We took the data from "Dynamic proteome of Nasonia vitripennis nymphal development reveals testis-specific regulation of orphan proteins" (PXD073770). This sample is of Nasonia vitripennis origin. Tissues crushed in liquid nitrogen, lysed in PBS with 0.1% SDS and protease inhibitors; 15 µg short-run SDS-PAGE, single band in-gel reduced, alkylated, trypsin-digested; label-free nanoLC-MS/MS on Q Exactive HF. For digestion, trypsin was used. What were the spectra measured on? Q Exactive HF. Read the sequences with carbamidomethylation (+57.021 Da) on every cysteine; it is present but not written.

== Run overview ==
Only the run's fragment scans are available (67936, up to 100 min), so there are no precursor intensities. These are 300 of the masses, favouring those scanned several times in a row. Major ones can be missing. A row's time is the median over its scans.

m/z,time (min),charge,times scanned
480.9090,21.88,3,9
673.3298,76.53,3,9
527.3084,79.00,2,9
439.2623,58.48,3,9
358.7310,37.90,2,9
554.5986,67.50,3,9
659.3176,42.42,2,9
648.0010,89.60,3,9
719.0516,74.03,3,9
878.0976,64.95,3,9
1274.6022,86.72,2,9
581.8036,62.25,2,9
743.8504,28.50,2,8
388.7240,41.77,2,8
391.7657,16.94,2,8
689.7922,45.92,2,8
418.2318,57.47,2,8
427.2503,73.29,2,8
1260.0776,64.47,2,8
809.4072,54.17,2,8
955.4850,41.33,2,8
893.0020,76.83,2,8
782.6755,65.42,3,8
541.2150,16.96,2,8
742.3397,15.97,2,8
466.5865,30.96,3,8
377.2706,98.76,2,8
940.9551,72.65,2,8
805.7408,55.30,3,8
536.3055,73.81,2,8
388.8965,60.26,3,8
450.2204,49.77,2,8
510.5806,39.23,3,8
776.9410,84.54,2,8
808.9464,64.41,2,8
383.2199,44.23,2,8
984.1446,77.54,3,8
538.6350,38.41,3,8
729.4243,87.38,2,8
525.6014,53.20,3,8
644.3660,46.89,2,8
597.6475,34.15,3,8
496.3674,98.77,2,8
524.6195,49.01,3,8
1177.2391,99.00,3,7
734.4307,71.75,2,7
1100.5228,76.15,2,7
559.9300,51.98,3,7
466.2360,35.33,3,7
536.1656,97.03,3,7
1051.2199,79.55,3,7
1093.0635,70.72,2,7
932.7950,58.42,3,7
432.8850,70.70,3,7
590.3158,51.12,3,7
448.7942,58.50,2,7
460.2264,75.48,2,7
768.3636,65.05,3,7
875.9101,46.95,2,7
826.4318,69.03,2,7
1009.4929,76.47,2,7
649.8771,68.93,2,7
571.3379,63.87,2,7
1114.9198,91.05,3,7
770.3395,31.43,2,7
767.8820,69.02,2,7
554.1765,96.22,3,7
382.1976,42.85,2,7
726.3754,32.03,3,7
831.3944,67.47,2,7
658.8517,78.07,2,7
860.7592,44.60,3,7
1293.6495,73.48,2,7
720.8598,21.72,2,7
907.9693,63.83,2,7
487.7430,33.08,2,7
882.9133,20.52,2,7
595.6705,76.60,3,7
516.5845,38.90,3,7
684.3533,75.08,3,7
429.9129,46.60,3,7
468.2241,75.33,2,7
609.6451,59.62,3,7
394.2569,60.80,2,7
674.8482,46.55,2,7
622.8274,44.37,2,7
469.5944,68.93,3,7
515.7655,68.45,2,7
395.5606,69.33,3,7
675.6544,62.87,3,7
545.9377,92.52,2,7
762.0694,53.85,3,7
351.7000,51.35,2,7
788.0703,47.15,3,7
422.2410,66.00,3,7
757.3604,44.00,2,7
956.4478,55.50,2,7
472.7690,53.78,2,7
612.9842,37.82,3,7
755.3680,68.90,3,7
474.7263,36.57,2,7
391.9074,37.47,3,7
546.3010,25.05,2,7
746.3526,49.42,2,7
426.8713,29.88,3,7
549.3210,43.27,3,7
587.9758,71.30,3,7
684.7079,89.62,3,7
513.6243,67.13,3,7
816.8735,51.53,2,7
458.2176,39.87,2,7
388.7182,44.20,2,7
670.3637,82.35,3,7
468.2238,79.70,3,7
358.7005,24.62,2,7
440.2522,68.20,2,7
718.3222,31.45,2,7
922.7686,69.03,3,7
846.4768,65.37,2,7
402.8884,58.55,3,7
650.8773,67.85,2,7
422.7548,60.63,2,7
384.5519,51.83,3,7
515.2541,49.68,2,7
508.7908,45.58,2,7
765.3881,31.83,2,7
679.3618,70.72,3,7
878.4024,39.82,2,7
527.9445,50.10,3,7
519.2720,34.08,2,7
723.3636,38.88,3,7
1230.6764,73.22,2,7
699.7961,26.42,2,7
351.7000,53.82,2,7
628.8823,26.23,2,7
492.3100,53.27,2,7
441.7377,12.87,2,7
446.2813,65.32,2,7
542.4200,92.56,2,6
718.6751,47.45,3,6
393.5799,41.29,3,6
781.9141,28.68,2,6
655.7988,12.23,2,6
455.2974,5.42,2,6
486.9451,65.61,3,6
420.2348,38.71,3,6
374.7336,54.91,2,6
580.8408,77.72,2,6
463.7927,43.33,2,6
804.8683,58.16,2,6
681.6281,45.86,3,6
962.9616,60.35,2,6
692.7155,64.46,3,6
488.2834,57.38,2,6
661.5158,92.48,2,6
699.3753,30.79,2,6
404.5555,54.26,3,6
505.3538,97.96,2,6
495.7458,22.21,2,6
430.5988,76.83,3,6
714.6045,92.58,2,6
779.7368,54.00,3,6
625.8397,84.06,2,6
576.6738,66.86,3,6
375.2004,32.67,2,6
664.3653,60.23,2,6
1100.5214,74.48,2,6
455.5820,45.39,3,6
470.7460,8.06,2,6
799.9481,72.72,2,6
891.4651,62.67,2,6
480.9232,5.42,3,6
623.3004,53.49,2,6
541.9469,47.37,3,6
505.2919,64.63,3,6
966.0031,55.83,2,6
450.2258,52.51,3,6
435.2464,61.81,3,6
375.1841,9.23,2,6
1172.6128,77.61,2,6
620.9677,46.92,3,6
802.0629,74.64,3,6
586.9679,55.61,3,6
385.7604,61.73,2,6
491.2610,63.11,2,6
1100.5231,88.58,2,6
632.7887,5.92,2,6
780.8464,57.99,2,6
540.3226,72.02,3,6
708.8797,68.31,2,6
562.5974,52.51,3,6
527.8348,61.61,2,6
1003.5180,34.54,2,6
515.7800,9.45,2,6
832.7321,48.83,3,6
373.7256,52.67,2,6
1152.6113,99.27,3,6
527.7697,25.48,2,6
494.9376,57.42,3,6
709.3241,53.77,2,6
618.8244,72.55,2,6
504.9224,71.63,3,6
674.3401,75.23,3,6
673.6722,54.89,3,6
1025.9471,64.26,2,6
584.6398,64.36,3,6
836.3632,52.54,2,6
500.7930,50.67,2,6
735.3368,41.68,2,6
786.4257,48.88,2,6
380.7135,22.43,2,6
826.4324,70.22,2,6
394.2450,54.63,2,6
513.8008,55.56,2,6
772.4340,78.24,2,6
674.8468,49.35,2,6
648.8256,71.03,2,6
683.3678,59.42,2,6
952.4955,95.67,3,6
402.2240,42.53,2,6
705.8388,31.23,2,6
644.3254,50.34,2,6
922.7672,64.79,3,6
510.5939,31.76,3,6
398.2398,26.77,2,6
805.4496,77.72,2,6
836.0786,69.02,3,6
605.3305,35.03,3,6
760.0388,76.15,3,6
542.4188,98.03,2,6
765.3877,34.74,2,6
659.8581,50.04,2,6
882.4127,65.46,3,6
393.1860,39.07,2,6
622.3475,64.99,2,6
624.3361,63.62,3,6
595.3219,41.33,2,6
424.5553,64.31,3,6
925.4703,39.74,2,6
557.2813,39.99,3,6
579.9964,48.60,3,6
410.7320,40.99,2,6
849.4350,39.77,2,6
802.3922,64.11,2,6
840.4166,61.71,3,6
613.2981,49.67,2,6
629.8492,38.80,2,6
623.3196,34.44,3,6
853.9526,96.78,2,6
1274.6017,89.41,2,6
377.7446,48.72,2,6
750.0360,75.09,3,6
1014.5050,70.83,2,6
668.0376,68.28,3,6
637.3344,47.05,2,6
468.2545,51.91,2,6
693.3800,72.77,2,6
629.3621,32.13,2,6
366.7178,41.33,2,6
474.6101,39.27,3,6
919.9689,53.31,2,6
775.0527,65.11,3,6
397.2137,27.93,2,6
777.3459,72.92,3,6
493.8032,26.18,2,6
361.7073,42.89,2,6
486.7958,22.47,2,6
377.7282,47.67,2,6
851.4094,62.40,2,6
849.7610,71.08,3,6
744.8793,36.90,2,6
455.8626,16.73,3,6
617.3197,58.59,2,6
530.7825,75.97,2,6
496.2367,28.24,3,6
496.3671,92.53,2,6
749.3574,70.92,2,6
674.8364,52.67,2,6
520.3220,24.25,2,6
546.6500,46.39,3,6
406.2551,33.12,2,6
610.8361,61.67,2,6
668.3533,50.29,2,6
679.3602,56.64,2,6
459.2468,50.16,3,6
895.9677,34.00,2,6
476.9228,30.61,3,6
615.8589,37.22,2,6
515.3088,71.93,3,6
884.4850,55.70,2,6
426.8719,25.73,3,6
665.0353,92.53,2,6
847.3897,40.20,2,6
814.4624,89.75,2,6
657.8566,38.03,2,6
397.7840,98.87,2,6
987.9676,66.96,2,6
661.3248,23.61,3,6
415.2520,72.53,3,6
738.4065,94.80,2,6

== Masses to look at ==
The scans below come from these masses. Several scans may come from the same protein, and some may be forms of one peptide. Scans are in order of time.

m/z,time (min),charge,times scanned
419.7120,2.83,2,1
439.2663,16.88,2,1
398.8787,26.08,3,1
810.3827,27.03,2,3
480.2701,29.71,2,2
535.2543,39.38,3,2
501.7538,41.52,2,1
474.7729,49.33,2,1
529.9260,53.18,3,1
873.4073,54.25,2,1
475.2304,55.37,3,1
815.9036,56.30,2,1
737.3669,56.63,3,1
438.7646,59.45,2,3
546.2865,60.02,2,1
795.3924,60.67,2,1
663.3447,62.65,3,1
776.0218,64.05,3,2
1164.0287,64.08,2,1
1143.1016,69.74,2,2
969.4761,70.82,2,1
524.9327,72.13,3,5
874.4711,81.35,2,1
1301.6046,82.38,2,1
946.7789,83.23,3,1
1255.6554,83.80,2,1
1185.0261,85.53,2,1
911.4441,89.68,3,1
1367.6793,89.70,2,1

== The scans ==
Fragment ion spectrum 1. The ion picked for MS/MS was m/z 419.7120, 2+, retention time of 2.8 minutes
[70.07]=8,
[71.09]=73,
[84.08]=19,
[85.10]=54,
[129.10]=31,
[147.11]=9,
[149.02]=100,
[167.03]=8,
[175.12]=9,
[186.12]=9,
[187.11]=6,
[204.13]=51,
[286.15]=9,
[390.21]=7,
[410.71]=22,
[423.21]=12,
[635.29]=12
Possible peptides:
  ERHPDGK [98%]
Labelled peaks:
- 70.07: imm P
- 84.08: imm K-NH3
- 129.10: y1-H2O+
- 147.11: y1+
- 186.12: y2-H2O+
- 187.11: y2-NH3+
- 204.13: y2+
- 286.15: b2+
- 410.71: parent-H2O++
- 423.21: b3+
- 635.29: b5+

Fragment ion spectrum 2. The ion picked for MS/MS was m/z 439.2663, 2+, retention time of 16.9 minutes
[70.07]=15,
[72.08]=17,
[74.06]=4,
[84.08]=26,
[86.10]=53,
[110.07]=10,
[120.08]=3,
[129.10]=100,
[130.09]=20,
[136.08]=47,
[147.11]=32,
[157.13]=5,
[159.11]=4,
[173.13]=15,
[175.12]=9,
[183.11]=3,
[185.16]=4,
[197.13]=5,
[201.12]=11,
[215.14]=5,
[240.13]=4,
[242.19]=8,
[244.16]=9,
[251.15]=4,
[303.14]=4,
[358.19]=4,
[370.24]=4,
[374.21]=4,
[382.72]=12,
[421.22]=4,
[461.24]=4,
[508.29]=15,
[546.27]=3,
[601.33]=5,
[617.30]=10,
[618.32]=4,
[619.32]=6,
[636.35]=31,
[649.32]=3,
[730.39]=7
Possible peptides:
  LKQGLYR [50%]
Labelled peaks:
- 84.08: imm K-NH3
- 86.10: imm L/I
- 136.08: imm Y
- 175.12: y1+
- 242.19: b2+
- 370.24: b3+
- 374.21: y6-NH3++
- 382.72: y6++
- 508.29: y4+
- 619.32: y5-NH3+
- 636.35: y5+

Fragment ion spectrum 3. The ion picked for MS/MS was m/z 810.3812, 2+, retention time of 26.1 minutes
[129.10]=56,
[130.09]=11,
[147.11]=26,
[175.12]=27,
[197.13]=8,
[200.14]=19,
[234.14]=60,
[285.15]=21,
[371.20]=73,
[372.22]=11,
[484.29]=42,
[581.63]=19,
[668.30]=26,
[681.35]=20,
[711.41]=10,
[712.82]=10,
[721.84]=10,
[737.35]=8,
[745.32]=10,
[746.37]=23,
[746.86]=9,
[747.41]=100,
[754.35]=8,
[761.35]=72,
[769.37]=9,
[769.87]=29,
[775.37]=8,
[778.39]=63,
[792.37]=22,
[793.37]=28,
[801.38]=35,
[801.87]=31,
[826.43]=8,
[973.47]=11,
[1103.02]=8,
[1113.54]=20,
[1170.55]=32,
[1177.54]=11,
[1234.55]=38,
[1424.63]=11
Possible peptides:
  IGNTGGM[+15.9949]M[+15.9949]DNILHSK [99%]
Labelled peaks:
- 129.10: y1-H2O+
- 130.09: y1-NH3+
- 147.11: y1+
- 234.14: y2+
- 285.15: b3+
- 371.20: y3+
- 484.29: y4+
- 668.30: y12++
- 711.41: y6+
- 745.32: y14-NH3++
- 801.38: parent-H2O++
- 801.87: parent-NH3++
- 826.43: y7+
- 973.47: y8+
- 1113.54: y10-CH4SO+
- 1170.55: y11-CH4SO+
- 1177.54: y10+
- 1234.55: y11+

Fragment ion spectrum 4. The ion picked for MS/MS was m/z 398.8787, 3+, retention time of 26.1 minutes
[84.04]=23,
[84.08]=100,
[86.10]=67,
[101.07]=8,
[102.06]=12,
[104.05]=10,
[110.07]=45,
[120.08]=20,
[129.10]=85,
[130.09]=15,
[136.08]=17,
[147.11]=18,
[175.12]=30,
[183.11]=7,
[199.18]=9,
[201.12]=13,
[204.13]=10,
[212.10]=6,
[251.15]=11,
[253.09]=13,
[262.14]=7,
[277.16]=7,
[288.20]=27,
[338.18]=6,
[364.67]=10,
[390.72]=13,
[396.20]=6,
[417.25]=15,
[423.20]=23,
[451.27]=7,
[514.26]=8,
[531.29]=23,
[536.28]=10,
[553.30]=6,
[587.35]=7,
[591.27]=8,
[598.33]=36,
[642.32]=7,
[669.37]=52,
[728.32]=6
Possible peptides:
  AVHDLQNEIR [99%]
Labelled peaks:
- 84.04: imm E-H2O
- 86.10: imm L/I
- 101.07: imm Q
- 102.06: imm E
- 110.07: imm H
- 175.12: y1+
- 212.10: b4++
- 288.20: y2+
- 417.25: y3+
- 423.20: b4+
- 514.26: y4-NH3+
- 531.29: y4+
- 536.28: b5+
- 642.32: y5-NH3+

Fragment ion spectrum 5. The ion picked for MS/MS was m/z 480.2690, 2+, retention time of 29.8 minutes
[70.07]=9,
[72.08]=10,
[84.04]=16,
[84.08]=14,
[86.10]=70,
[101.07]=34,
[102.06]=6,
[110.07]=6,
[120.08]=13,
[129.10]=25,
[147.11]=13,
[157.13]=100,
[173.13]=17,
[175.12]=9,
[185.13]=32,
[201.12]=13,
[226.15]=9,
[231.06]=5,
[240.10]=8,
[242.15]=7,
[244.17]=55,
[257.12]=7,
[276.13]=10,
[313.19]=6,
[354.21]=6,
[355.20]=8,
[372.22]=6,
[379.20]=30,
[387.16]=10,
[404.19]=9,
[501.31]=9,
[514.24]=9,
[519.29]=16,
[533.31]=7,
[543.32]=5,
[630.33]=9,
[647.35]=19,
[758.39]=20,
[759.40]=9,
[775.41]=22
Possible peptides:
  ALQQFQPK [99%]
Labelled peaks:
- 70.07: imm P
- 84.04: imm Q-NH3
- 84.08: imm K-NH3
- 86.10: imm L/I
- 101.07: imm Q
- 120.08: imm F
- 129.10: y1-H2O+
- 147.11: y1+
- 157.13: a2+
- 185.13: b2+
- 226.15: y2-H2O+
- 242.15: internal LQ
- 244.17: y2+
- 257.12: internal QQ
- 276.13: internal QF
- 313.19: b3+
- 354.21: y3-H2O+
- 355.20: y3-NH3+
- 372.22: y3+
- 404.19: internal QQF
- 519.29: y4+
- 630.33: y5-NH3+
- 647.35: y5+
- 758.39: y6-NH3+
- 775.41: y6+

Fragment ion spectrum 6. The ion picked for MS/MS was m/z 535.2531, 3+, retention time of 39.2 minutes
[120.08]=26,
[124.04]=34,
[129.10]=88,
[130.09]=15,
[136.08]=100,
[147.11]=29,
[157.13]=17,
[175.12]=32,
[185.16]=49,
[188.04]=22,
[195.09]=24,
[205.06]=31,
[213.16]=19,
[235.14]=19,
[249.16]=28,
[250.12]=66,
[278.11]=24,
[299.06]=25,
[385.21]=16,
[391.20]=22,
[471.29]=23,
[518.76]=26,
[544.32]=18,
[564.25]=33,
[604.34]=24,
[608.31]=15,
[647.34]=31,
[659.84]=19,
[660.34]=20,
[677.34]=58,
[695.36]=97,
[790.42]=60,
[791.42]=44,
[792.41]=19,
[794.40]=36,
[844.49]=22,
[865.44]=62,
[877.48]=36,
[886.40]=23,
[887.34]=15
Possible peptides:
  IGNTGGMM[+15.9949]DNILHSK [40%]
  IGNTGGM[+15.9949]MDNILHSK [20%]
  KHRTSMDSNNGNNK with an M+1 precursor [5%]
Labelled peaks, assuming the first:
- 129.10: y1-H2O+
- 130.09: y1-NH3+
- 147.11: y1+

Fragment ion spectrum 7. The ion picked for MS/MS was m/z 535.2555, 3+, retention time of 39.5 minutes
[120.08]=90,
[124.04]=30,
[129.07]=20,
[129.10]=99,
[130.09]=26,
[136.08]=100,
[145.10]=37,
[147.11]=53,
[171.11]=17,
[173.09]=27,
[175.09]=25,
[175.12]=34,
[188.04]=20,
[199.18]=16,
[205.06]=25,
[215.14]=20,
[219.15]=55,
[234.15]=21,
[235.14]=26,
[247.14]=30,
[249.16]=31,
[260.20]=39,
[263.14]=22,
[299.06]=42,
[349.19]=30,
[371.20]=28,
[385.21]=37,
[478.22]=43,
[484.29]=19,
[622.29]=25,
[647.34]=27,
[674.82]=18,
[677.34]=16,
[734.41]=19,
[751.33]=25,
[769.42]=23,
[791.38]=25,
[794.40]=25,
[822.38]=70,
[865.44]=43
Compared with scan 3, the neutral mass is about 16.00 Da lighter. Recurring here: scan 3's y1+, y2+, y3+ and y4+.
Possible peptides:
  IGNTGGMM[+15.9949]DNILHSK [55%]
  IGNTGGM[+15.9949]MDNILHSK [30%]
The doubt is over which residue is modified.
Labelled peaks, assuming the first:
- 129.10: y1-H2O+
- 130.09: y1-NH3+
- 147.11: y1+
- 171.11: b2+
- 234.15: y2+
- 371.20: y3+
- 484.29: y4+

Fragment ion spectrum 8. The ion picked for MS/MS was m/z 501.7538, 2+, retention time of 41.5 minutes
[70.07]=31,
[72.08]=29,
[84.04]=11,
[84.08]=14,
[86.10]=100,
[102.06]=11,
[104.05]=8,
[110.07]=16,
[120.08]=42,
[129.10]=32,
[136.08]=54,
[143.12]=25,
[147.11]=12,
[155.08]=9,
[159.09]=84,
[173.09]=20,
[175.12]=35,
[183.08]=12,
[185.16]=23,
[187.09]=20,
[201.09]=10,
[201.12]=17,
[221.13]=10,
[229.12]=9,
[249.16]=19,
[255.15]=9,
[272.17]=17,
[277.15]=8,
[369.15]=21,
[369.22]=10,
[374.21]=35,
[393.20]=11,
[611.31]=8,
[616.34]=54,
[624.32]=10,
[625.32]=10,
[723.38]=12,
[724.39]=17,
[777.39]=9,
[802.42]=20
Possible peptides:
  EAWLEAQR [98%]
Labelled peaks:
- 84.04: imm E-H2O
- 86.10: imm L/I
- 102.06: a1+
- 159.09: imm W
- 173.09: a2+
- 175.12: y1+
- 183.08: b2-H2O+
- 201.09: b2+
- 369.15: b3-H2O+
- 374.21: y3+
- 393.20: y6-NH3++
- 616.34: y5+
- 802.42: y6+

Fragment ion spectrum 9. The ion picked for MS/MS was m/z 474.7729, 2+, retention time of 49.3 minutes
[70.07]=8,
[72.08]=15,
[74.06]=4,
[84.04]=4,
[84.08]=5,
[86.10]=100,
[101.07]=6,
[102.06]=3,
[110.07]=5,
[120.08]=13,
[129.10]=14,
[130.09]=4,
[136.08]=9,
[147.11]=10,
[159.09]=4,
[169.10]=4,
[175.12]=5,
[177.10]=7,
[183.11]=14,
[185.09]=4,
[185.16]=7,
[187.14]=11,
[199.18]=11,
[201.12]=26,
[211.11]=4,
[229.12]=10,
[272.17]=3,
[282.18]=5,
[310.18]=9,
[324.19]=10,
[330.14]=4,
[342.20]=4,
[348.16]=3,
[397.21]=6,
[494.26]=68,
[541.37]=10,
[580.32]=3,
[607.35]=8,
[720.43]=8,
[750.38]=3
Possible peptides:
  EVLIPSYK [99%]
Labelled peaks:
- 70.07: imm P
- 72.08: imm V
- 84.04: imm E-H2O
- 84.08: imm K-NH3
- 86.10: imm L/I
- 102.06: a1+
- 129.10: y1-H2O+
- 130.09: y1-NH3+
- 136.08: imm Y
- 147.11: y1+
- 185.09: internal PS
- 201.12: a2+
- 211.11: b2-H2O+
- 229.12: b2+
- 310.18: y2+
- 324.19: b3-H2O+
- 330.14: internal PSY-H2O
- 342.20: b3+
- 348.16: internal PSY
- 397.21: y3+
- 494.26: y4+
- 607.35: y5+
- 720.43: y6+

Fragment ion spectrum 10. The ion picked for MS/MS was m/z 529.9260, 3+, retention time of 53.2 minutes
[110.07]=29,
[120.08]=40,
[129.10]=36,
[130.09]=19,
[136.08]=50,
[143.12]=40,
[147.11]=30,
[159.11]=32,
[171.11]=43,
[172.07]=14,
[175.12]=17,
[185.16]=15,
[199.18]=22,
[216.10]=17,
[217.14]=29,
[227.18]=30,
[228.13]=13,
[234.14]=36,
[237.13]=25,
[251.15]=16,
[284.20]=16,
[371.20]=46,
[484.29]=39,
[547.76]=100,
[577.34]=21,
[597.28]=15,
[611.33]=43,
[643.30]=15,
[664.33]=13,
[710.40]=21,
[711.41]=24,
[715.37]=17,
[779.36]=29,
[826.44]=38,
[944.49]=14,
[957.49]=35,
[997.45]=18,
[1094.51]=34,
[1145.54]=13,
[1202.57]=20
Compared with scan 3, the neutral mass is about 31.99 Da lighter. The peaks in common include scan 3's y1+, y2+, y3+, y4+, y6+ and y7+. Shifted by that mass: that scan's y10+ to 1145.54, y11+ to 1202.57.
Possible peptides:
  IGNTGGMMDNILHSK [99%]
Labelled peaks:
- 110.07: imm H
- 129.10: y1-H2O+
- 130.09: y1-NH3+
- 143.12: a2+
- 147.11: y1+
- 171.11: b2+
- 216.10: internal TGG
- 234.14: y2+
- 371.20: y3+
- 484.29: y4+
- 643.30: y12-H2O++
- 711.41: y6+
- 826.44: y7+
- 957.49: y8+
- 1145.54: y10+
- 1202.57: y11+
Likely also present: HVVFGAVVDGM[+15.9949]DVVK, charge 3, m/z 529.94; its peaks: b2+ 237.13, b6+ 611.33, y6+ 664.33, b7+ 710.40, y7+ 779.36

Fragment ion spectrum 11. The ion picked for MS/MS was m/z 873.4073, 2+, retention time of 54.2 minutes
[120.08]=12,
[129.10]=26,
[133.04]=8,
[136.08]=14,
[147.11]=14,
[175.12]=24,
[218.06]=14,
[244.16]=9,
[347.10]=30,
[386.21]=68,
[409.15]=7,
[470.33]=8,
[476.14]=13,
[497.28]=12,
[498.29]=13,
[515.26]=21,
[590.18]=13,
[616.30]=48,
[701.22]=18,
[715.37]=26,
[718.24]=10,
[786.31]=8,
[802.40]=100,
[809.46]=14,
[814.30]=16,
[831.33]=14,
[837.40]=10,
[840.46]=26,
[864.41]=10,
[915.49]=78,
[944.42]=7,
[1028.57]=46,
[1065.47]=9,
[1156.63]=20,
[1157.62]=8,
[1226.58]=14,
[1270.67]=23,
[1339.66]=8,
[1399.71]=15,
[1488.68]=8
Possible peptides:
  CGEENQLLSVTEPNR [99%]
Labelled peaks:
- 133.04: a1+
- 175.12: y1+
- 218.06: b2+
- 347.10: b3+
- 386.21: y3+
- 476.14: b4+
- 515.26: y4+
- 590.18: b5+
- 616.30: y5+
- 701.22: b6-NH3+
- 715.37: y6+
- 718.24: b6+
- 802.40: y7+
- 814.30: b7-NH3+
- 831.33: b7+
- 915.49: y8+
- 1028.57: y9+
- 1156.63: y10+
- 1270.67: y11+
- 1399.71: y12+

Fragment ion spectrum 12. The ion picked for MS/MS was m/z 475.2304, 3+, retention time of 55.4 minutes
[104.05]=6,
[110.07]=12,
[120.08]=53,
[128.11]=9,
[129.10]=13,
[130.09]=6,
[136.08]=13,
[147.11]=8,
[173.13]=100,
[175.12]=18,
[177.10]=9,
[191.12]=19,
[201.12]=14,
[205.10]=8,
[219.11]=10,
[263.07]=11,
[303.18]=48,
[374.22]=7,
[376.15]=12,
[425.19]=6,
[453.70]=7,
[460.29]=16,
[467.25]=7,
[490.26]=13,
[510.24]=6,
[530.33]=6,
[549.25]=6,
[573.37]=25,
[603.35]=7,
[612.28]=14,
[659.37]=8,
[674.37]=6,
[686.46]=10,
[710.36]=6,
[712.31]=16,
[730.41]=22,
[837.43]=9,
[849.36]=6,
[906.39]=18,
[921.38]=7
Possible peptides:
  SIGFIGHYMDQR [99%]
Labelled peaks:
- 104.05: imm M
- 110.07: imm H
- 120.08: imm F
- 136.08: imm Y
- 173.13: a2+
- 175.12: y1+
- 177.10: internal GF-CO
- 201.12: b2+
- 205.10: internal GF
- 303.18: y2+
- 425.19: y6++
- 453.70: y7++
- 510.24: y8++
- 549.25: y4+
- 612.28: y10++
- 712.31: y5+
- 849.36: y6+
- 906.39: y7+

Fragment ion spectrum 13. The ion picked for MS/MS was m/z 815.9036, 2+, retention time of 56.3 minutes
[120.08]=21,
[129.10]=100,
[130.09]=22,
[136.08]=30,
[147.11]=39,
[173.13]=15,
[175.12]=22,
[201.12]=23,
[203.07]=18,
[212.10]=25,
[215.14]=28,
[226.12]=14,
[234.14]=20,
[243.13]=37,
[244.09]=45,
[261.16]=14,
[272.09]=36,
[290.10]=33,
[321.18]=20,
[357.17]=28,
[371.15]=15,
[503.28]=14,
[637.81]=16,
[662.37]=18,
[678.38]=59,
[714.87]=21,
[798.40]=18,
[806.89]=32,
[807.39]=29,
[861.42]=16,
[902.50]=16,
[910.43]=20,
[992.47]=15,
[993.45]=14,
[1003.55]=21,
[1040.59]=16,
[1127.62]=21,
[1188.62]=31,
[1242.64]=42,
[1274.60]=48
Possible peptides:
  SDSVDSSFKPLFSSK [99%]
Labelled peaks:
- 120.08: imm F
- 129.10: y1-H2O+
- 130.09: y1-NH3+
- 147.11: y1+
- 203.07: b2+
- 234.14: y2+
- 272.09: b3-H2O+
- 290.10: b3+
- 321.18: y3+
- 371.15: b4-H2O+
- 678.38: y6+
- 714.87: y13++
- 806.89: parent-H2O++
- 807.39: parent-NH3++
- 1040.59: y9+
- 1127.62: y10+
- 1242.64: y11+

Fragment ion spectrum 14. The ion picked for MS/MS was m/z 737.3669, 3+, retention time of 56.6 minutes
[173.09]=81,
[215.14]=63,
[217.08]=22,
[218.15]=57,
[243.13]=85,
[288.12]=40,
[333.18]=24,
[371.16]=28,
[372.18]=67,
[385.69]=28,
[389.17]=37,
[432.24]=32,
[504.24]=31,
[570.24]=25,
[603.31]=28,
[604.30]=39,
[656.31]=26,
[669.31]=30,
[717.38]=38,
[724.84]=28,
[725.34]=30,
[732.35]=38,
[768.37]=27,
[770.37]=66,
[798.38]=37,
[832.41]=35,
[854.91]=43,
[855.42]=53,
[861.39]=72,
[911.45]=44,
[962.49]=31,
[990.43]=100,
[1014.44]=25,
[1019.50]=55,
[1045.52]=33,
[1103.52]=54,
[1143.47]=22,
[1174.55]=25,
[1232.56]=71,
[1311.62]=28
Possible peptides:
  TADTILFHHEGGVDIGDVDAK [90%]
Labelled peaks:
- 173.09: b2+
- 215.14: internal TI
- 217.08: internal DT
- 218.15: y2+
- 288.12: b3+
- 333.18: y3+
- 371.16: b4-H2O+
- 389.17: b4+
- 432.24: y4+
- 604.30: y6+
- 656.31: y13++
- 717.38: y7+
- 724.84: y14++
- 725.34: y14++ 13C
- 798.38: y15++
- 832.41: y8+
- 854.91: y16++
- 855.42: y16++ 13C
- 1019.50: y19++
- 1045.52: y11+
- 1174.55: y12+
- 1311.62: y13+
Likely also present: IEELEEEVEAER, charge 2, m/z 737.85; its peaks: b2+ 243.13, b3+ 372.18, y4+ 504.24, y5+ 603.31, y6+ 732.35, y7+ 861.39, y8+ 990.43, y9+ 1103.52, y10+ 1232.56

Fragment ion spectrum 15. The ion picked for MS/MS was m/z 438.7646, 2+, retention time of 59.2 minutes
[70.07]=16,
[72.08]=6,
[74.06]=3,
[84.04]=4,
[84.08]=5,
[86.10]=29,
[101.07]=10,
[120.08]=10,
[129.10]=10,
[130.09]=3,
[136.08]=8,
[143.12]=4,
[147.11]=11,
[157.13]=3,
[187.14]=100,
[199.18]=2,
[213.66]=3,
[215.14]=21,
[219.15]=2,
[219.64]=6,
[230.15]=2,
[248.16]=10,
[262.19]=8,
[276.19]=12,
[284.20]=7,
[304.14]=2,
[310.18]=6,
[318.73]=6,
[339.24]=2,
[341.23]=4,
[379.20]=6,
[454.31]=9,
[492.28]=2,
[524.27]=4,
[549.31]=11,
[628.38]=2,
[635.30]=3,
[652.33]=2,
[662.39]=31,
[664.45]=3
Possible peptides:
  TILGLMTK [99%]
Labelled peaks:
- 74.06: a1+
- 84.08: imm K-NH3
- 86.10: imm L/I
- 129.10: y1-H2O+
- 130.09: y1-NH3+
- 147.11: y1+
- 187.14: a2+
- 215.14: b2+
- 230.15: y2-H2O+
- 248.16: y2+
- 284.20: internal ILG
- 379.20: y3+
- 492.28: y4+
- 549.31: y5+
- 662.39: y6+
Likely also present: ALRLPLQDVYK, charge 3, m/z 439.26; its peaks: y2+ 310.18, b3+ 341.23, b4+ 454.31, y4+ 524.27, y5+ 652.33, b6+ 664.45

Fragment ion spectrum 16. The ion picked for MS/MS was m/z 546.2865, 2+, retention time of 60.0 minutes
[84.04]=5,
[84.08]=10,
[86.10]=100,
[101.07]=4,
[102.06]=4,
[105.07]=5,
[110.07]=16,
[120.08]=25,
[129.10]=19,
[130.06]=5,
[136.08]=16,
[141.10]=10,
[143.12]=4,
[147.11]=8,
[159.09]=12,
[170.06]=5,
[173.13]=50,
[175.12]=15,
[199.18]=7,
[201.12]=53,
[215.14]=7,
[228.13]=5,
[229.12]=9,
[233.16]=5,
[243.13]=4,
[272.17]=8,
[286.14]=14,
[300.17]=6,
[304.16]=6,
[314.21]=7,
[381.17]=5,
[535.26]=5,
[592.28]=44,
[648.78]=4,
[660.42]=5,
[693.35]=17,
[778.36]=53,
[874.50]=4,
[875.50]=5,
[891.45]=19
Possible peptides:
  SIIWGMQTR [99%]
Labelled peaks:
- 84.04: imm Q-NH3
- 86.10: imm L/I
- 101.07: imm Q
- 159.09: imm W
- 173.13: a2+
- 175.12: y1+
- 201.12: b2+
- 272.17: internal IW-CO
- 300.17: internal IW
- 314.21: b3+
- 381.17: y6-NH3++
- 535.26: y4+
- 592.28: y5+
- 778.36: y6+
- 891.45: y7+

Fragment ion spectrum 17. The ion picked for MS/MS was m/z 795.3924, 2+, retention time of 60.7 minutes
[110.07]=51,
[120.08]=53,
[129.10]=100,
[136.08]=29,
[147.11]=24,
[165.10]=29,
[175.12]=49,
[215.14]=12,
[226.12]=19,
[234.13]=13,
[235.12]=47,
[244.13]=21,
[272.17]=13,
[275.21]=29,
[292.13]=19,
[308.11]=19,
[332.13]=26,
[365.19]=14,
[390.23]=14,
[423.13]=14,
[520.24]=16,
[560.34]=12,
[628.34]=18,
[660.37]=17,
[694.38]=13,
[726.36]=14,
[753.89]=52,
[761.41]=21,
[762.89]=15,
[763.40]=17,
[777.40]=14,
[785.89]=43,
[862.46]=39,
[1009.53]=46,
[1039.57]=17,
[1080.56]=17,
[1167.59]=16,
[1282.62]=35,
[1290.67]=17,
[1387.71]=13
Possible peptides:
  HPDADVM[+15.9949]ITFASLR with an M+1 precursor [55%]
Labelled peaks:
- 110.07: imm H
- 120.08: imm F
- 175.12: y1+
- 235.12: b2+
- 332.13: b3-H2O+
- 694.38: y6+
- 726.36: y13++
- 762.89: parent-CH4SO++
- 763.40: parent-CH4SO++ 13C
- 785.89: parent-H2O++
- 1290.67: y12-CH4SO+
- 1387.71: y13-CH4SO+

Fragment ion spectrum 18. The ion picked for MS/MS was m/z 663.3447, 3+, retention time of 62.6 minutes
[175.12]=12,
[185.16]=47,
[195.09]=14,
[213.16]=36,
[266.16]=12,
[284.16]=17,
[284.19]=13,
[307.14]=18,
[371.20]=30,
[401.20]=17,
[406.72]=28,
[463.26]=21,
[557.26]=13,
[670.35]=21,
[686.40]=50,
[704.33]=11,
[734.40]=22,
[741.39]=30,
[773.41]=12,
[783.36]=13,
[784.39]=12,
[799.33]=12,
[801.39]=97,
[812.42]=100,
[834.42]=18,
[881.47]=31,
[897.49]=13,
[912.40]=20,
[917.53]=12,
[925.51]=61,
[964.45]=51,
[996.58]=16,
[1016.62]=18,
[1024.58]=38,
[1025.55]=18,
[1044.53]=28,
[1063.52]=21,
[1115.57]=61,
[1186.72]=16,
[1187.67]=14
Possible peptides:
  RTEPSVAALVYPFTGDHK [90%]
Labelled peaks:
- 185.16: internal LV-CO
- 213.16: internal LV
- 284.19: internal ALV
- 371.20: b7++
- 401.20: y7++
- 406.72: b8++
- 463.26: b9++
- 670.35: b6+
- 704.33: y6+
- 741.39: b7+
- 801.39: y7+
- 812.42: b8+
- 925.51: b9+
- 964.45: y8+
- 996.58: a10+
- 1024.58: b10+
- 1063.52: y9+

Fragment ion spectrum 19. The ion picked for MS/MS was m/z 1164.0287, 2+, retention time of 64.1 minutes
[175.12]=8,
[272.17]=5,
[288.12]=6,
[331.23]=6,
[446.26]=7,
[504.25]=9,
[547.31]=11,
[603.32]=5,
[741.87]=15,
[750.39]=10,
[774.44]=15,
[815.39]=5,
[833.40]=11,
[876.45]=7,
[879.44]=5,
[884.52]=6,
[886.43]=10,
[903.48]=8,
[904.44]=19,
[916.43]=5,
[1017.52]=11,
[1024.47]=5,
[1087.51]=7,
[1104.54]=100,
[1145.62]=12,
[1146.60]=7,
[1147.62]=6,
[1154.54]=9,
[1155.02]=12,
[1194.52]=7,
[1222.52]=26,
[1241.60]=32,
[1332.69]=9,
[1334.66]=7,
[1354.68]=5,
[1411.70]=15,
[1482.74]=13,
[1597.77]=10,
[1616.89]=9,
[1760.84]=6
Possible peptides:
  MFSEAYDAGLHPQEFVNNTR with an M+1 precursor [99%]
Labelled peaks:
- 175.12: y1+
- 288.12: internal SEA
- 504.25: y4+
- 603.32: y5+
- 741.87: y13++
- 750.39: y6+
- 916.43: y16++
- 1024.47: y18++
- 1087.51: y9-NH3+
- 1104.54: y9+
- 1155.02: parent-NH3++
- 1194.52: a11+
- 1222.52: b11+
- 1241.60: y10+
- 1354.68: y11+
- 1411.70: y12+
- 1482.74: y13+
- 1597.77: y14+
- 1760.84: y15+

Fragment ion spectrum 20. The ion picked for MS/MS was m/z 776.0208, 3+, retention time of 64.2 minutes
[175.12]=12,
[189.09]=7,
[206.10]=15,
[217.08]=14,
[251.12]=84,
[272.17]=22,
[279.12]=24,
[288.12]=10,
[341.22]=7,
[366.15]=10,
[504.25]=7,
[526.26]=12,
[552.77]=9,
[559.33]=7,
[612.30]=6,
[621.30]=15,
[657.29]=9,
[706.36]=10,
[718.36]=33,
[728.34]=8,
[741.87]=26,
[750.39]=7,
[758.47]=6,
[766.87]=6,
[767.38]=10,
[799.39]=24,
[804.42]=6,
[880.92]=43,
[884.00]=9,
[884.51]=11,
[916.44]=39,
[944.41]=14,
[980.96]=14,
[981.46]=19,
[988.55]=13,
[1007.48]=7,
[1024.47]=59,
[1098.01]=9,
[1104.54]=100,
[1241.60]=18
Possible peptides:
  MFSEAYDAGLHPQEFVNNTR [99%]
Labelled peaks:
- 175.12: y1+
- 189.09: internal SE-CO
- 217.08: internal SE
- 251.12: a2+
- 279.12: b2+
- 288.12: internal SEA
- 366.15: b3+
- 504.25: y4+
- 552.77: y9++
- 612.30: y10-H2O++
- 621.30: y10++
- 706.36: y12++
- 741.87: y13++
- 750.39: y6+
- 799.39: y14++
- 880.92: y15++
- 916.44: y16++
- 980.96: y17++
- 981.46: y17++ 13C
- 1007.48: y8+
- 1024.47: y18++
- 1098.01: y19++
- 1104.54: y9+
- 1241.60: y10+

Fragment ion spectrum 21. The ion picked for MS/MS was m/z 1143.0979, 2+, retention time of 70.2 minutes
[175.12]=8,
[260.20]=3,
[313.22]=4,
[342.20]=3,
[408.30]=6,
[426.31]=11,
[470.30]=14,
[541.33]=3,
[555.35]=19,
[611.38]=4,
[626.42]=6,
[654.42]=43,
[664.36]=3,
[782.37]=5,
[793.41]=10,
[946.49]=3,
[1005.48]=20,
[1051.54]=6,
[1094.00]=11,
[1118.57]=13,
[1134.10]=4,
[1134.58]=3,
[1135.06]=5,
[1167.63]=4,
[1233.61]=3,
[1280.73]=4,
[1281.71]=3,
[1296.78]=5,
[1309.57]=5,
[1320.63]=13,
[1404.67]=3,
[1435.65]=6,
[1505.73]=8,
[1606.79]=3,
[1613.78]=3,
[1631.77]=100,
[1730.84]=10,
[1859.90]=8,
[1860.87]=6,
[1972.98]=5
Possible peptides:
  ALKLEVPVDSDIPDESTITSR [99%]
Labelled peaks:
- 175.12: y1+
- 313.22: b3+
- 342.20: internal LEV
- 408.30: b4-H2O+
- 426.31: b4+
- 470.30: internal KLEV
- 555.35: b5+
- 626.42: a6+
- 654.42: b6+
- 664.36: y6+
- 793.41: y7+
- 1005.48: y9+
- 1118.57: y10+
- 1134.10: parent-H2O++
- 1134.58: parent-NH3++
- 1167.63: b11+
- 1280.73: b12+
- 1320.63: y12+
- 1435.65: y13+
- 1613.78: y15-H2O+
- 1631.77: y15+
- 1730.84: y16+
- 1859.90: y17+
- 1972.98: y18+

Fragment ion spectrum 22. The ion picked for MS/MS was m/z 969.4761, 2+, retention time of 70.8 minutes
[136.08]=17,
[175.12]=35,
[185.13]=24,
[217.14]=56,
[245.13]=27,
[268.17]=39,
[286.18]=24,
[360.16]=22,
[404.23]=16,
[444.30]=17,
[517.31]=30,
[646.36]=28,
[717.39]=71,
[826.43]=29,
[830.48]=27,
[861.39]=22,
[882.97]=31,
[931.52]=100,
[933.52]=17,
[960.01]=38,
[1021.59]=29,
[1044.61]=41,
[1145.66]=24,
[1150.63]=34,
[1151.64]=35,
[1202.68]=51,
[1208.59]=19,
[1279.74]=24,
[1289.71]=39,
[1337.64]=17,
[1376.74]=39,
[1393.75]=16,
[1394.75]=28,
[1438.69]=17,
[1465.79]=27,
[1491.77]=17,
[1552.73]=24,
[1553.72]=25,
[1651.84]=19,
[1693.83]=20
Possible peptides:
  MLDSDSSGTITIAELQTR [99%]
Labelled peaks:
- 175.12: y1+
- 185.13: internal IA
- 217.14: a2+
- 245.13: b2+
- 268.17: internal TIA-H2O
- 286.18: internal TIA
- 360.16: b3+
- 404.23: y3+
- 517.31: y4+
- 646.36: y5+
- 717.39: y6+
- 830.48: y7+
- 931.52: y8+
- 1044.61: y9+
- 1145.66: y10+
- 1202.68: y11+
- 1289.71: y12+
- 1376.74: y13+
- 1491.77: y14+
- 1693.83: y16+

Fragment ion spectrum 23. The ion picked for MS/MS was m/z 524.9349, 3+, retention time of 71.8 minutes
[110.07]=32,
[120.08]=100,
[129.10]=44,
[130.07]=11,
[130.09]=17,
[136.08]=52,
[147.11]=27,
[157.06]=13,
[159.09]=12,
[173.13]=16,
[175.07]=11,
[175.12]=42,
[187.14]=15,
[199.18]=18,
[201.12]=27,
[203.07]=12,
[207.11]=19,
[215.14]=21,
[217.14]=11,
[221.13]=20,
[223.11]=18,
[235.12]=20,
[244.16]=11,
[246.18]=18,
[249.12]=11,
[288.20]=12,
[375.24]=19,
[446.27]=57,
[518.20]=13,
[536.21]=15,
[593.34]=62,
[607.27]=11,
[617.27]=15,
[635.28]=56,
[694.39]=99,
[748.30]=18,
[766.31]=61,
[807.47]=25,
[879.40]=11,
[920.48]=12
Possible peptides:
  HPDADVMITFASLR [99%]
Labelled peaks:
- 110.07: imm H
- 120.08: imm F
- 173.13: internal SL-CO
- 175.12: y1+
- 187.14: internal IT-CO
- 201.12: internal SL
- 215.14: internal IT
- 221.13: internal TF-CO
- 235.12: b2+
- 249.12: internal TF
- 288.20: y2+
- 375.24: y3+
- 446.27: y4+
- 518.20: b5-H2O+
- 536.21: b5+
- 593.34: y5+
- 617.27: b6-H2O+
- 635.28: b6+
- 694.39: y6+
- 748.30: b7-H2O+
- 766.31: b7+
- 807.47: y7+
- 879.40: b8+

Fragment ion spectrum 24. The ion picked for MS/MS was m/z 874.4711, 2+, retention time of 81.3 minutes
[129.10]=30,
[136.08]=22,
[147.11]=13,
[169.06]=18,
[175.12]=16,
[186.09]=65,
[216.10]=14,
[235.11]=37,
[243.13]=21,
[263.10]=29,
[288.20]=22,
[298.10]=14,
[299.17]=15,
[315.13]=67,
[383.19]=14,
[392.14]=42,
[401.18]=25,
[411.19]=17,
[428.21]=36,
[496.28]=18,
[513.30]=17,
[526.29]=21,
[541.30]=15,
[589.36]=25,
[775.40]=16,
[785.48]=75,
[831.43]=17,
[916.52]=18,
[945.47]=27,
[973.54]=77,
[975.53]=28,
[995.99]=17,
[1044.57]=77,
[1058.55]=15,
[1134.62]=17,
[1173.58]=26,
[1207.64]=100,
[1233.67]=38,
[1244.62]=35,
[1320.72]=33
Possible peptides:
  GQELLYAGMPVTEVLK [99%]
Labelled peaks:
- 129.10: y1-H2O+
- 136.08: imm Y
- 147.11: y1+
- 169.06: b2-NH3+
- 186.09: b2+
- 235.11: internal YA
- 243.13: internal EL
- 298.10: b3-NH3+
- 315.13: b3+
- 411.19: b4-NH3+
- 428.21: b4+
- 513.30: a5+
- 526.29: internal PVTEV
- 541.30: b5+
- 589.36: y5+
- 775.40: b7+
- 785.48: y7+
- 916.52: y8+
- 973.54: y9+
- 1044.57: y10+
- 1207.64: y11+
- 1320.72: y12+

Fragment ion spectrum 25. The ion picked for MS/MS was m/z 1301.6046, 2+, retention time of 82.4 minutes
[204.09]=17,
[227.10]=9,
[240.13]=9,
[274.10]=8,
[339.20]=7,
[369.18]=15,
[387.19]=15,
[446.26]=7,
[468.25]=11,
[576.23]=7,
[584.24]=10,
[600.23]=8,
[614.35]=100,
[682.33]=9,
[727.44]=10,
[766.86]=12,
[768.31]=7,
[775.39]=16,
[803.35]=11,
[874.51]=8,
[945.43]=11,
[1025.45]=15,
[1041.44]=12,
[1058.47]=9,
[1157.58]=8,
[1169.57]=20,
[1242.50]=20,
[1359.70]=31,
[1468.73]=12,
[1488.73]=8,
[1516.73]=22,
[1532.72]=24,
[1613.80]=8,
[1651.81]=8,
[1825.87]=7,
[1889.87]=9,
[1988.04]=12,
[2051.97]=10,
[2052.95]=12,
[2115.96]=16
Possible peptides:
  DGTIVPEPEMPPPTVPM[+15.9949]DYSWAR with an M+1 precursor [70%]
  DGTIVPEPEM[+15.9949]PPPTVPMDYSWAR with an M+1 precursor [10%]
The doubt is over which residue is modified.
Labelled peaks, assuming the first:
- 274.10: b3+
- 369.18: b4-H2O+
- 387.19: b4+
- 468.25: b5-H2O+
- 584.24: internal PEPEM
- 682.33: y5+
- 766.86: y13++
- 945.43: y16++
- 1041.44: y8+
- 1058.47: y18++
- 1468.73: y13-CH4SO+
- 1532.72: y13+
- 1825.87: y16-CH4SO+
- 1889.87: y16+
- 2115.96: y18+

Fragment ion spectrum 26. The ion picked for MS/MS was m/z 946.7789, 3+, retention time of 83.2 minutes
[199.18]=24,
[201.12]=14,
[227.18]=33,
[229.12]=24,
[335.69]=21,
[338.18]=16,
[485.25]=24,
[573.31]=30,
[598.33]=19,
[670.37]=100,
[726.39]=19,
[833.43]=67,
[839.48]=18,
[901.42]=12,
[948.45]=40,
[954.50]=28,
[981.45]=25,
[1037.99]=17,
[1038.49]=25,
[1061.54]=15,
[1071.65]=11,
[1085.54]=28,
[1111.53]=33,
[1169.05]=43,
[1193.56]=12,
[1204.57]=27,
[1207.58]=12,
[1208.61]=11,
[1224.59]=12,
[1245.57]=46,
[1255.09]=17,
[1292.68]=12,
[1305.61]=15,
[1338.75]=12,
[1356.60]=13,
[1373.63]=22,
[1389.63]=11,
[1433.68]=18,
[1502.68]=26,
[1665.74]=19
Possible peptides:
  LDTTADFICRPDWGEIDYPPPFGR [99%]
Labelled peaks:
- 201.12: a2+
- 229.12: b2+
- 335.69: y6++
- 573.31: y5+
- 670.37: y6+
- 833.43: y7+
- 901.42: y15++
- 948.45: y8+
- 981.45: y16++
- 1037.99: y17++
- 1038.49: y17++ 13C
- 1061.54: y9+
- 1111.53: y18++
- 1169.05: y19++
- 1193.56: b10+
- 1204.57: y20++
- 1255.09: y21++
- 1305.61: y22++
- 1433.68: y12+
Likely also present: ILYEQCMDLQLFYR, charge 2, m/z 946.46; its peaks: b2+ 227.18, y2+ 338.18, y3+ 485.25, y4+ 598.33, y5+ 726.39, y6+ 839.48, y7+ 954.50, y8+ 1085.54, y9+ 1245.57, y10+ 1373.63, y11+ 1502.68, y12+ 1665.74

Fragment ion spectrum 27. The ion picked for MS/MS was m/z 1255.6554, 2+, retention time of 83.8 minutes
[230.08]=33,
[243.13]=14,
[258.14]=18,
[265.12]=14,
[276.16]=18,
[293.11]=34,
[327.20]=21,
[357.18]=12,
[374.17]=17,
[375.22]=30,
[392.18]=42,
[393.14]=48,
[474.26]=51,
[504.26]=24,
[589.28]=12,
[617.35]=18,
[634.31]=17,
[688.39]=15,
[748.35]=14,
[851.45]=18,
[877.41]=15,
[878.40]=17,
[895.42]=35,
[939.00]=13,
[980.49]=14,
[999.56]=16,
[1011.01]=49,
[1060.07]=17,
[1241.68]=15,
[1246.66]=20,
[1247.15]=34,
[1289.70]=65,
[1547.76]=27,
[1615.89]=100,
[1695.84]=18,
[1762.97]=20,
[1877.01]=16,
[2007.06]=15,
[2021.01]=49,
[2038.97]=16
Possible peptides:
  EYVLENFPTKPLVEYALEVEK [99%]
Labelled peaks:
- 243.13: internal LE
- 258.14: y2-H2O+
- 265.12: a2+
- 276.16: y2+
- 293.11: b2+
- 327.20: internal PTK
- 357.18: internal LEN
- 374.17: b3-H2O+
- 375.22: y3+
- 392.18: b3+
- 504.26: y4+
- 617.35: y5+
- 634.31: b5+
- 688.39: y6+
- 748.35: b6+
- 851.45: y7+
- 877.41: b7-H2O+
- 878.40: b7-NH3+
- 895.42: b7+
- 939.00: y16++
- 980.49: y8+
- 1060.07: y18++
- 1246.66: parent-H2O++
- 1247.15: parent-NH3++
- 1289.70: y11+
- 1615.89: y14+
- 1762.97: y15+
- 1877.01: y16+
- 2007.06: b17+

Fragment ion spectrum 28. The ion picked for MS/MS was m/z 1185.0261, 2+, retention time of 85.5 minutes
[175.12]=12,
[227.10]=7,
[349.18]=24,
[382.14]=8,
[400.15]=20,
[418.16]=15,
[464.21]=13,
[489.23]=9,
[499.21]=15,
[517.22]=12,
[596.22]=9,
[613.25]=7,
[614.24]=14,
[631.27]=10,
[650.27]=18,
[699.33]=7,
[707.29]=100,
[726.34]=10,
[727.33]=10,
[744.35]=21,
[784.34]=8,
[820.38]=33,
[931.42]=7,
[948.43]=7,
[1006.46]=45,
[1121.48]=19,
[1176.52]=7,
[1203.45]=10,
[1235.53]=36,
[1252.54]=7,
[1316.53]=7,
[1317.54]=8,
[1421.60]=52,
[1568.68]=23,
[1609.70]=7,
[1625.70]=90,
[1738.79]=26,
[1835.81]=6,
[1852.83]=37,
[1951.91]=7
Possible peptides:
  SGGSEVNLGFWNDWIGGEDSSR [99%]
Labelled peaks:
- 175.12: y1+
- 349.18: y3+
- 400.15: b5-H2O+
- 418.16: b5+
- 464.21: y4+
- 489.23: a6+
- 499.21: b6-H2O+
- 517.22: b6+
- 613.25: b7-H2O+
- 614.24: b7-NH3+
- 631.27: b7+
- 650.27: y6+
- 707.29: y7+
- 726.34: b8-H2O+
- 727.33: b8-NH3+
- 744.35: b8+
- 784.34: b9-NH3+
- 820.38: y8+
- 931.42: b10-NH3+
- 948.43: b10+
- 1006.46: y9+
- 1121.48: y10+
- 1235.53: y11+
- 1421.60: y12+
- 1568.68: y13+
- 1625.70: y14+
- 1738.79: y15+
- 1835.81: y16-NH3+
- 1852.83: y16+

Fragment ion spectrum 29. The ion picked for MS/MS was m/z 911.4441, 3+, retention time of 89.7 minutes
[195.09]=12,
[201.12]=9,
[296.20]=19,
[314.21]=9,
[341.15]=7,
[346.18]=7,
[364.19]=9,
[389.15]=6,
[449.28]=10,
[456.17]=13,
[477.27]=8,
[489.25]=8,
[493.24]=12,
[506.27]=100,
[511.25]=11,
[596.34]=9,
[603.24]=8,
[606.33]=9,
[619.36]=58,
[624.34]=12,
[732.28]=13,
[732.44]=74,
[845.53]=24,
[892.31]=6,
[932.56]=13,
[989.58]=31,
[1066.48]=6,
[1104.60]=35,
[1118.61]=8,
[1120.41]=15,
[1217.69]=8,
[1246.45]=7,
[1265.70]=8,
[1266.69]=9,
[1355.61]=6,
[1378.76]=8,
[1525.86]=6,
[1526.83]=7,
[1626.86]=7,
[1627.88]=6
Possible peptides:
  LSLYFPDQDFECLDGSLIIPYAR [99%]
Labelled peaks:
- 201.12: b2+
- 296.20: b3-H2O+
- 314.21: b3+
- 341.15: internal PDQ
- 346.18: internal SLY-H2O
- 364.19: internal SLY
- 389.15: internal CLD
- 449.28: a4+
- 456.17: internal PDQD
- 477.27: b4+
- 489.25: y4-NH3+
- 506.27: y4+
- 511.25: internal SLYF
- 596.34: a5+
- 603.24: internal PDQDF
- 606.33: b5-H2O+
- 619.36: y5+
- 624.34: b5+
- 732.28: internal PDQDFE
- 732.44: y6+
- 845.53: y7+
- 932.56: y8+
- 989.58: y9+
- 1104.60: y10+
- 1217.69: y11+
- 1355.61: b11+

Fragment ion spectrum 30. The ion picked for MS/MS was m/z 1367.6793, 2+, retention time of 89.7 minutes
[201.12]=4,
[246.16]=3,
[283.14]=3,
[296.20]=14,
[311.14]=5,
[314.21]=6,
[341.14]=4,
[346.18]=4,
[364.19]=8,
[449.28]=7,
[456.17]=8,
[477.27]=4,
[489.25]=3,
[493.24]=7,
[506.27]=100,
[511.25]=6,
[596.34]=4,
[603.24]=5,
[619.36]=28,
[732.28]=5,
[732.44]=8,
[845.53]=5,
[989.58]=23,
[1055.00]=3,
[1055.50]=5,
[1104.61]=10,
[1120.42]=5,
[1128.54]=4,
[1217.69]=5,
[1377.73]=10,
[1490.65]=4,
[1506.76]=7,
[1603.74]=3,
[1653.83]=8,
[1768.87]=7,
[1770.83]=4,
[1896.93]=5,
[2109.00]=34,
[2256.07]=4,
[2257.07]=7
Possible peptides:
  LSLYFPDQDFECLDGSLIIPYAR with an M+2 precursor [99%]
Labelled peaks:
- 201.12: b2+
- 246.16: y2+
- 283.14: internal YF-CO
- 296.20: b3-H2O+
- 311.14: internal YF
- 314.21: b3+
- 341.14: internal PDQ
- 346.18: internal SLY-H2O
- 364.19: internal SLY
- 449.28: a4+
- 456.17: internal PDQD
- 477.27: b4+
- 489.25: y4-NH3+
- 506.27: y4+
- 511.25: internal SLYF
- 603.24: internal PDQDF
- 619.36: y5+
- 732.28: internal PDQDFE
- 732.44: y6+
- 845.53: y7+
- 989.58: y9+
- 1055.00: y18++
- 1055.50: y18++ 13C
- 1104.61: y10+
- 1128.54: y19++
- 1217.69: y11+
- 1377.73: y12+
- 1506.76: y13+
- 1653.83: y14+
- 1768.87: y15+
- 1896.93: y16+
- 2109.00: y18+
- 2256.07: y19+
- 2257.07: y19+ 13C

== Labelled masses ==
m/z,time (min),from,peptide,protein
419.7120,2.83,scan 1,ERHPDGK,ATP-citrate synthase (A0A7M7H182)
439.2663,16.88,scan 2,LKQGLYR (uncertain),"ATP-citrate synthase (A0A7M7H182), if the peptide is right"
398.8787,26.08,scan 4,AVHDLQNEIR,Glucosidase 2 subunit beta (A0A7M7H643)
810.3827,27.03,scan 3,IGNTGGM[+15.9949]M[+15.9949]DNILHSK,ATP-citrate synthase (A0A7M7H182)
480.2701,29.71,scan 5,ALQQFQPK,ATP-citrate synthase (A0A7M7H182)
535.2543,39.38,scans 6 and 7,IGNTGGMM[+15.9949]DNILHSK (site uncertain),ATP-citrate synthase (A0A7M7H182)
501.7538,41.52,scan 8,EAWLEAQR,Glucosidase 2 subunit beta (A0A7M7H643)
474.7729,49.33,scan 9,EVLIPSYK,ATP-citrate synthase (A0A7M7H182)
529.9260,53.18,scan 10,IGNTGGMMDNILHSK,ATP-citrate synthase (A0A7M7H182)
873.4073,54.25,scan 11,CGEENQLLSVTEPNR,Glucosidase 2 subunit beta (A0A7M7H643)
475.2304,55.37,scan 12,SIGFIGHYMDQR,ATP-citrate synthase (A0A7M7H182)
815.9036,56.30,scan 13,SDSVDSSFKPLFSSK,ATP-citrate synthase (A0A7M7H182)
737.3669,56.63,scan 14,TADTILFHHEGGVDIGDVDAK,ATP-citrate synthase (A0A7M7H182)
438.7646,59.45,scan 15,TILGLMTK,ATP-citrate synthase (A0A7M7H182)
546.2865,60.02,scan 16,SIIWGMQTR,ATP-citrate synthase (A0A7M7H182)
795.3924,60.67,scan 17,HPDADVM[+15.9949]ITFASLR with an M+1 precursor (uncertain),"ATP-citrate synthase (A0A7M7H182), if the peptide is right"
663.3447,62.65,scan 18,RTEPSVAALVYPFTGDHK,ATP-citrate synthase (A0A7M7H182)
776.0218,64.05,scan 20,MFSEAYDAGLHPQEFVNNTR,ATP-citrate synthase (A0A7M7H182)
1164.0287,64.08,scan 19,MFSEAYDAGLHPQEFVNNTR with an M+1 precursor,ATP-citrate synthase (A0A7M7H182)
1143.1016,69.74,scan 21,ALKLEVPVDSDIPDESTITSR,ATP-citrate synthase (A0A7M7H182)
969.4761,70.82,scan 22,MLDSDSSGTITIAELQTR,Glucosidase 2 subunit beta (A0A7M7H643)
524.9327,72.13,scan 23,HPDADVMITFASLR,ATP-citrate synthase (A0A7M7H182)
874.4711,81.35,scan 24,GQELLYAGMPVTEVLK,ATP-citrate synthase (A0A7M7H182)
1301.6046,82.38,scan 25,DGTIVPEPEMPPPTVPM[+15.9949]DYSWAR with an M+1 precursor (uncertain),"ATP-citrate synthase (A0A7M7H182), if the peptide is right"
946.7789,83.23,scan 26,LDTTADFICRPDWGEIDYPPPFGR,ATP-citrate synthase (A0A7M7H182)
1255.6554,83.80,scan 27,EYVLENFPTKPLVEYALEVEK,ATP-citrate synthase (A0A7M7H182)
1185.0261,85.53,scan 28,SGGSEVNLGFWNDWIGGEDSSR,Glucosidase 2 subunit beta (A0A7M7H643)
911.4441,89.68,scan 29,LSLYFPDQDFECLDGSLIIPYAR,Glucosidase 2 subunit beta (A0A7M7H643)
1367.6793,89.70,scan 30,LSLYFPDQDFECLDGSLIIPYAR with an M+2 precursor,Glucosidase 2 subunit beta (A0A7M7H643)

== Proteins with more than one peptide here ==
- Scans 1, 3, 5, 7, 9, 10, 12, 13, 14, 15, 16, 18, 19, 20, 21, 23, 24, 26 and 27: 16 peptides of ATP-citrate synthase (100119651, A0A7M7H182). These scans cover residues 127-168, 221-244, 322-336, 360-367, 469-483, 486-494, 508-525, 534-541, 550-563, 623-637, 836-851, 932-951, 979-999 and 1053-1064 of its 1087 residues. Scans 2, 6, 17 and 25 may belong here too.
- Scans 4, 8, 11, 22, 28, 29 and 30: 6 peptides of Glucosidase 2 subunit beta (A0A7M7H643). These scans cover residues 42-64, 136-143, 239-256, 397-406, 453-474 and 500-514 of its 540 residues.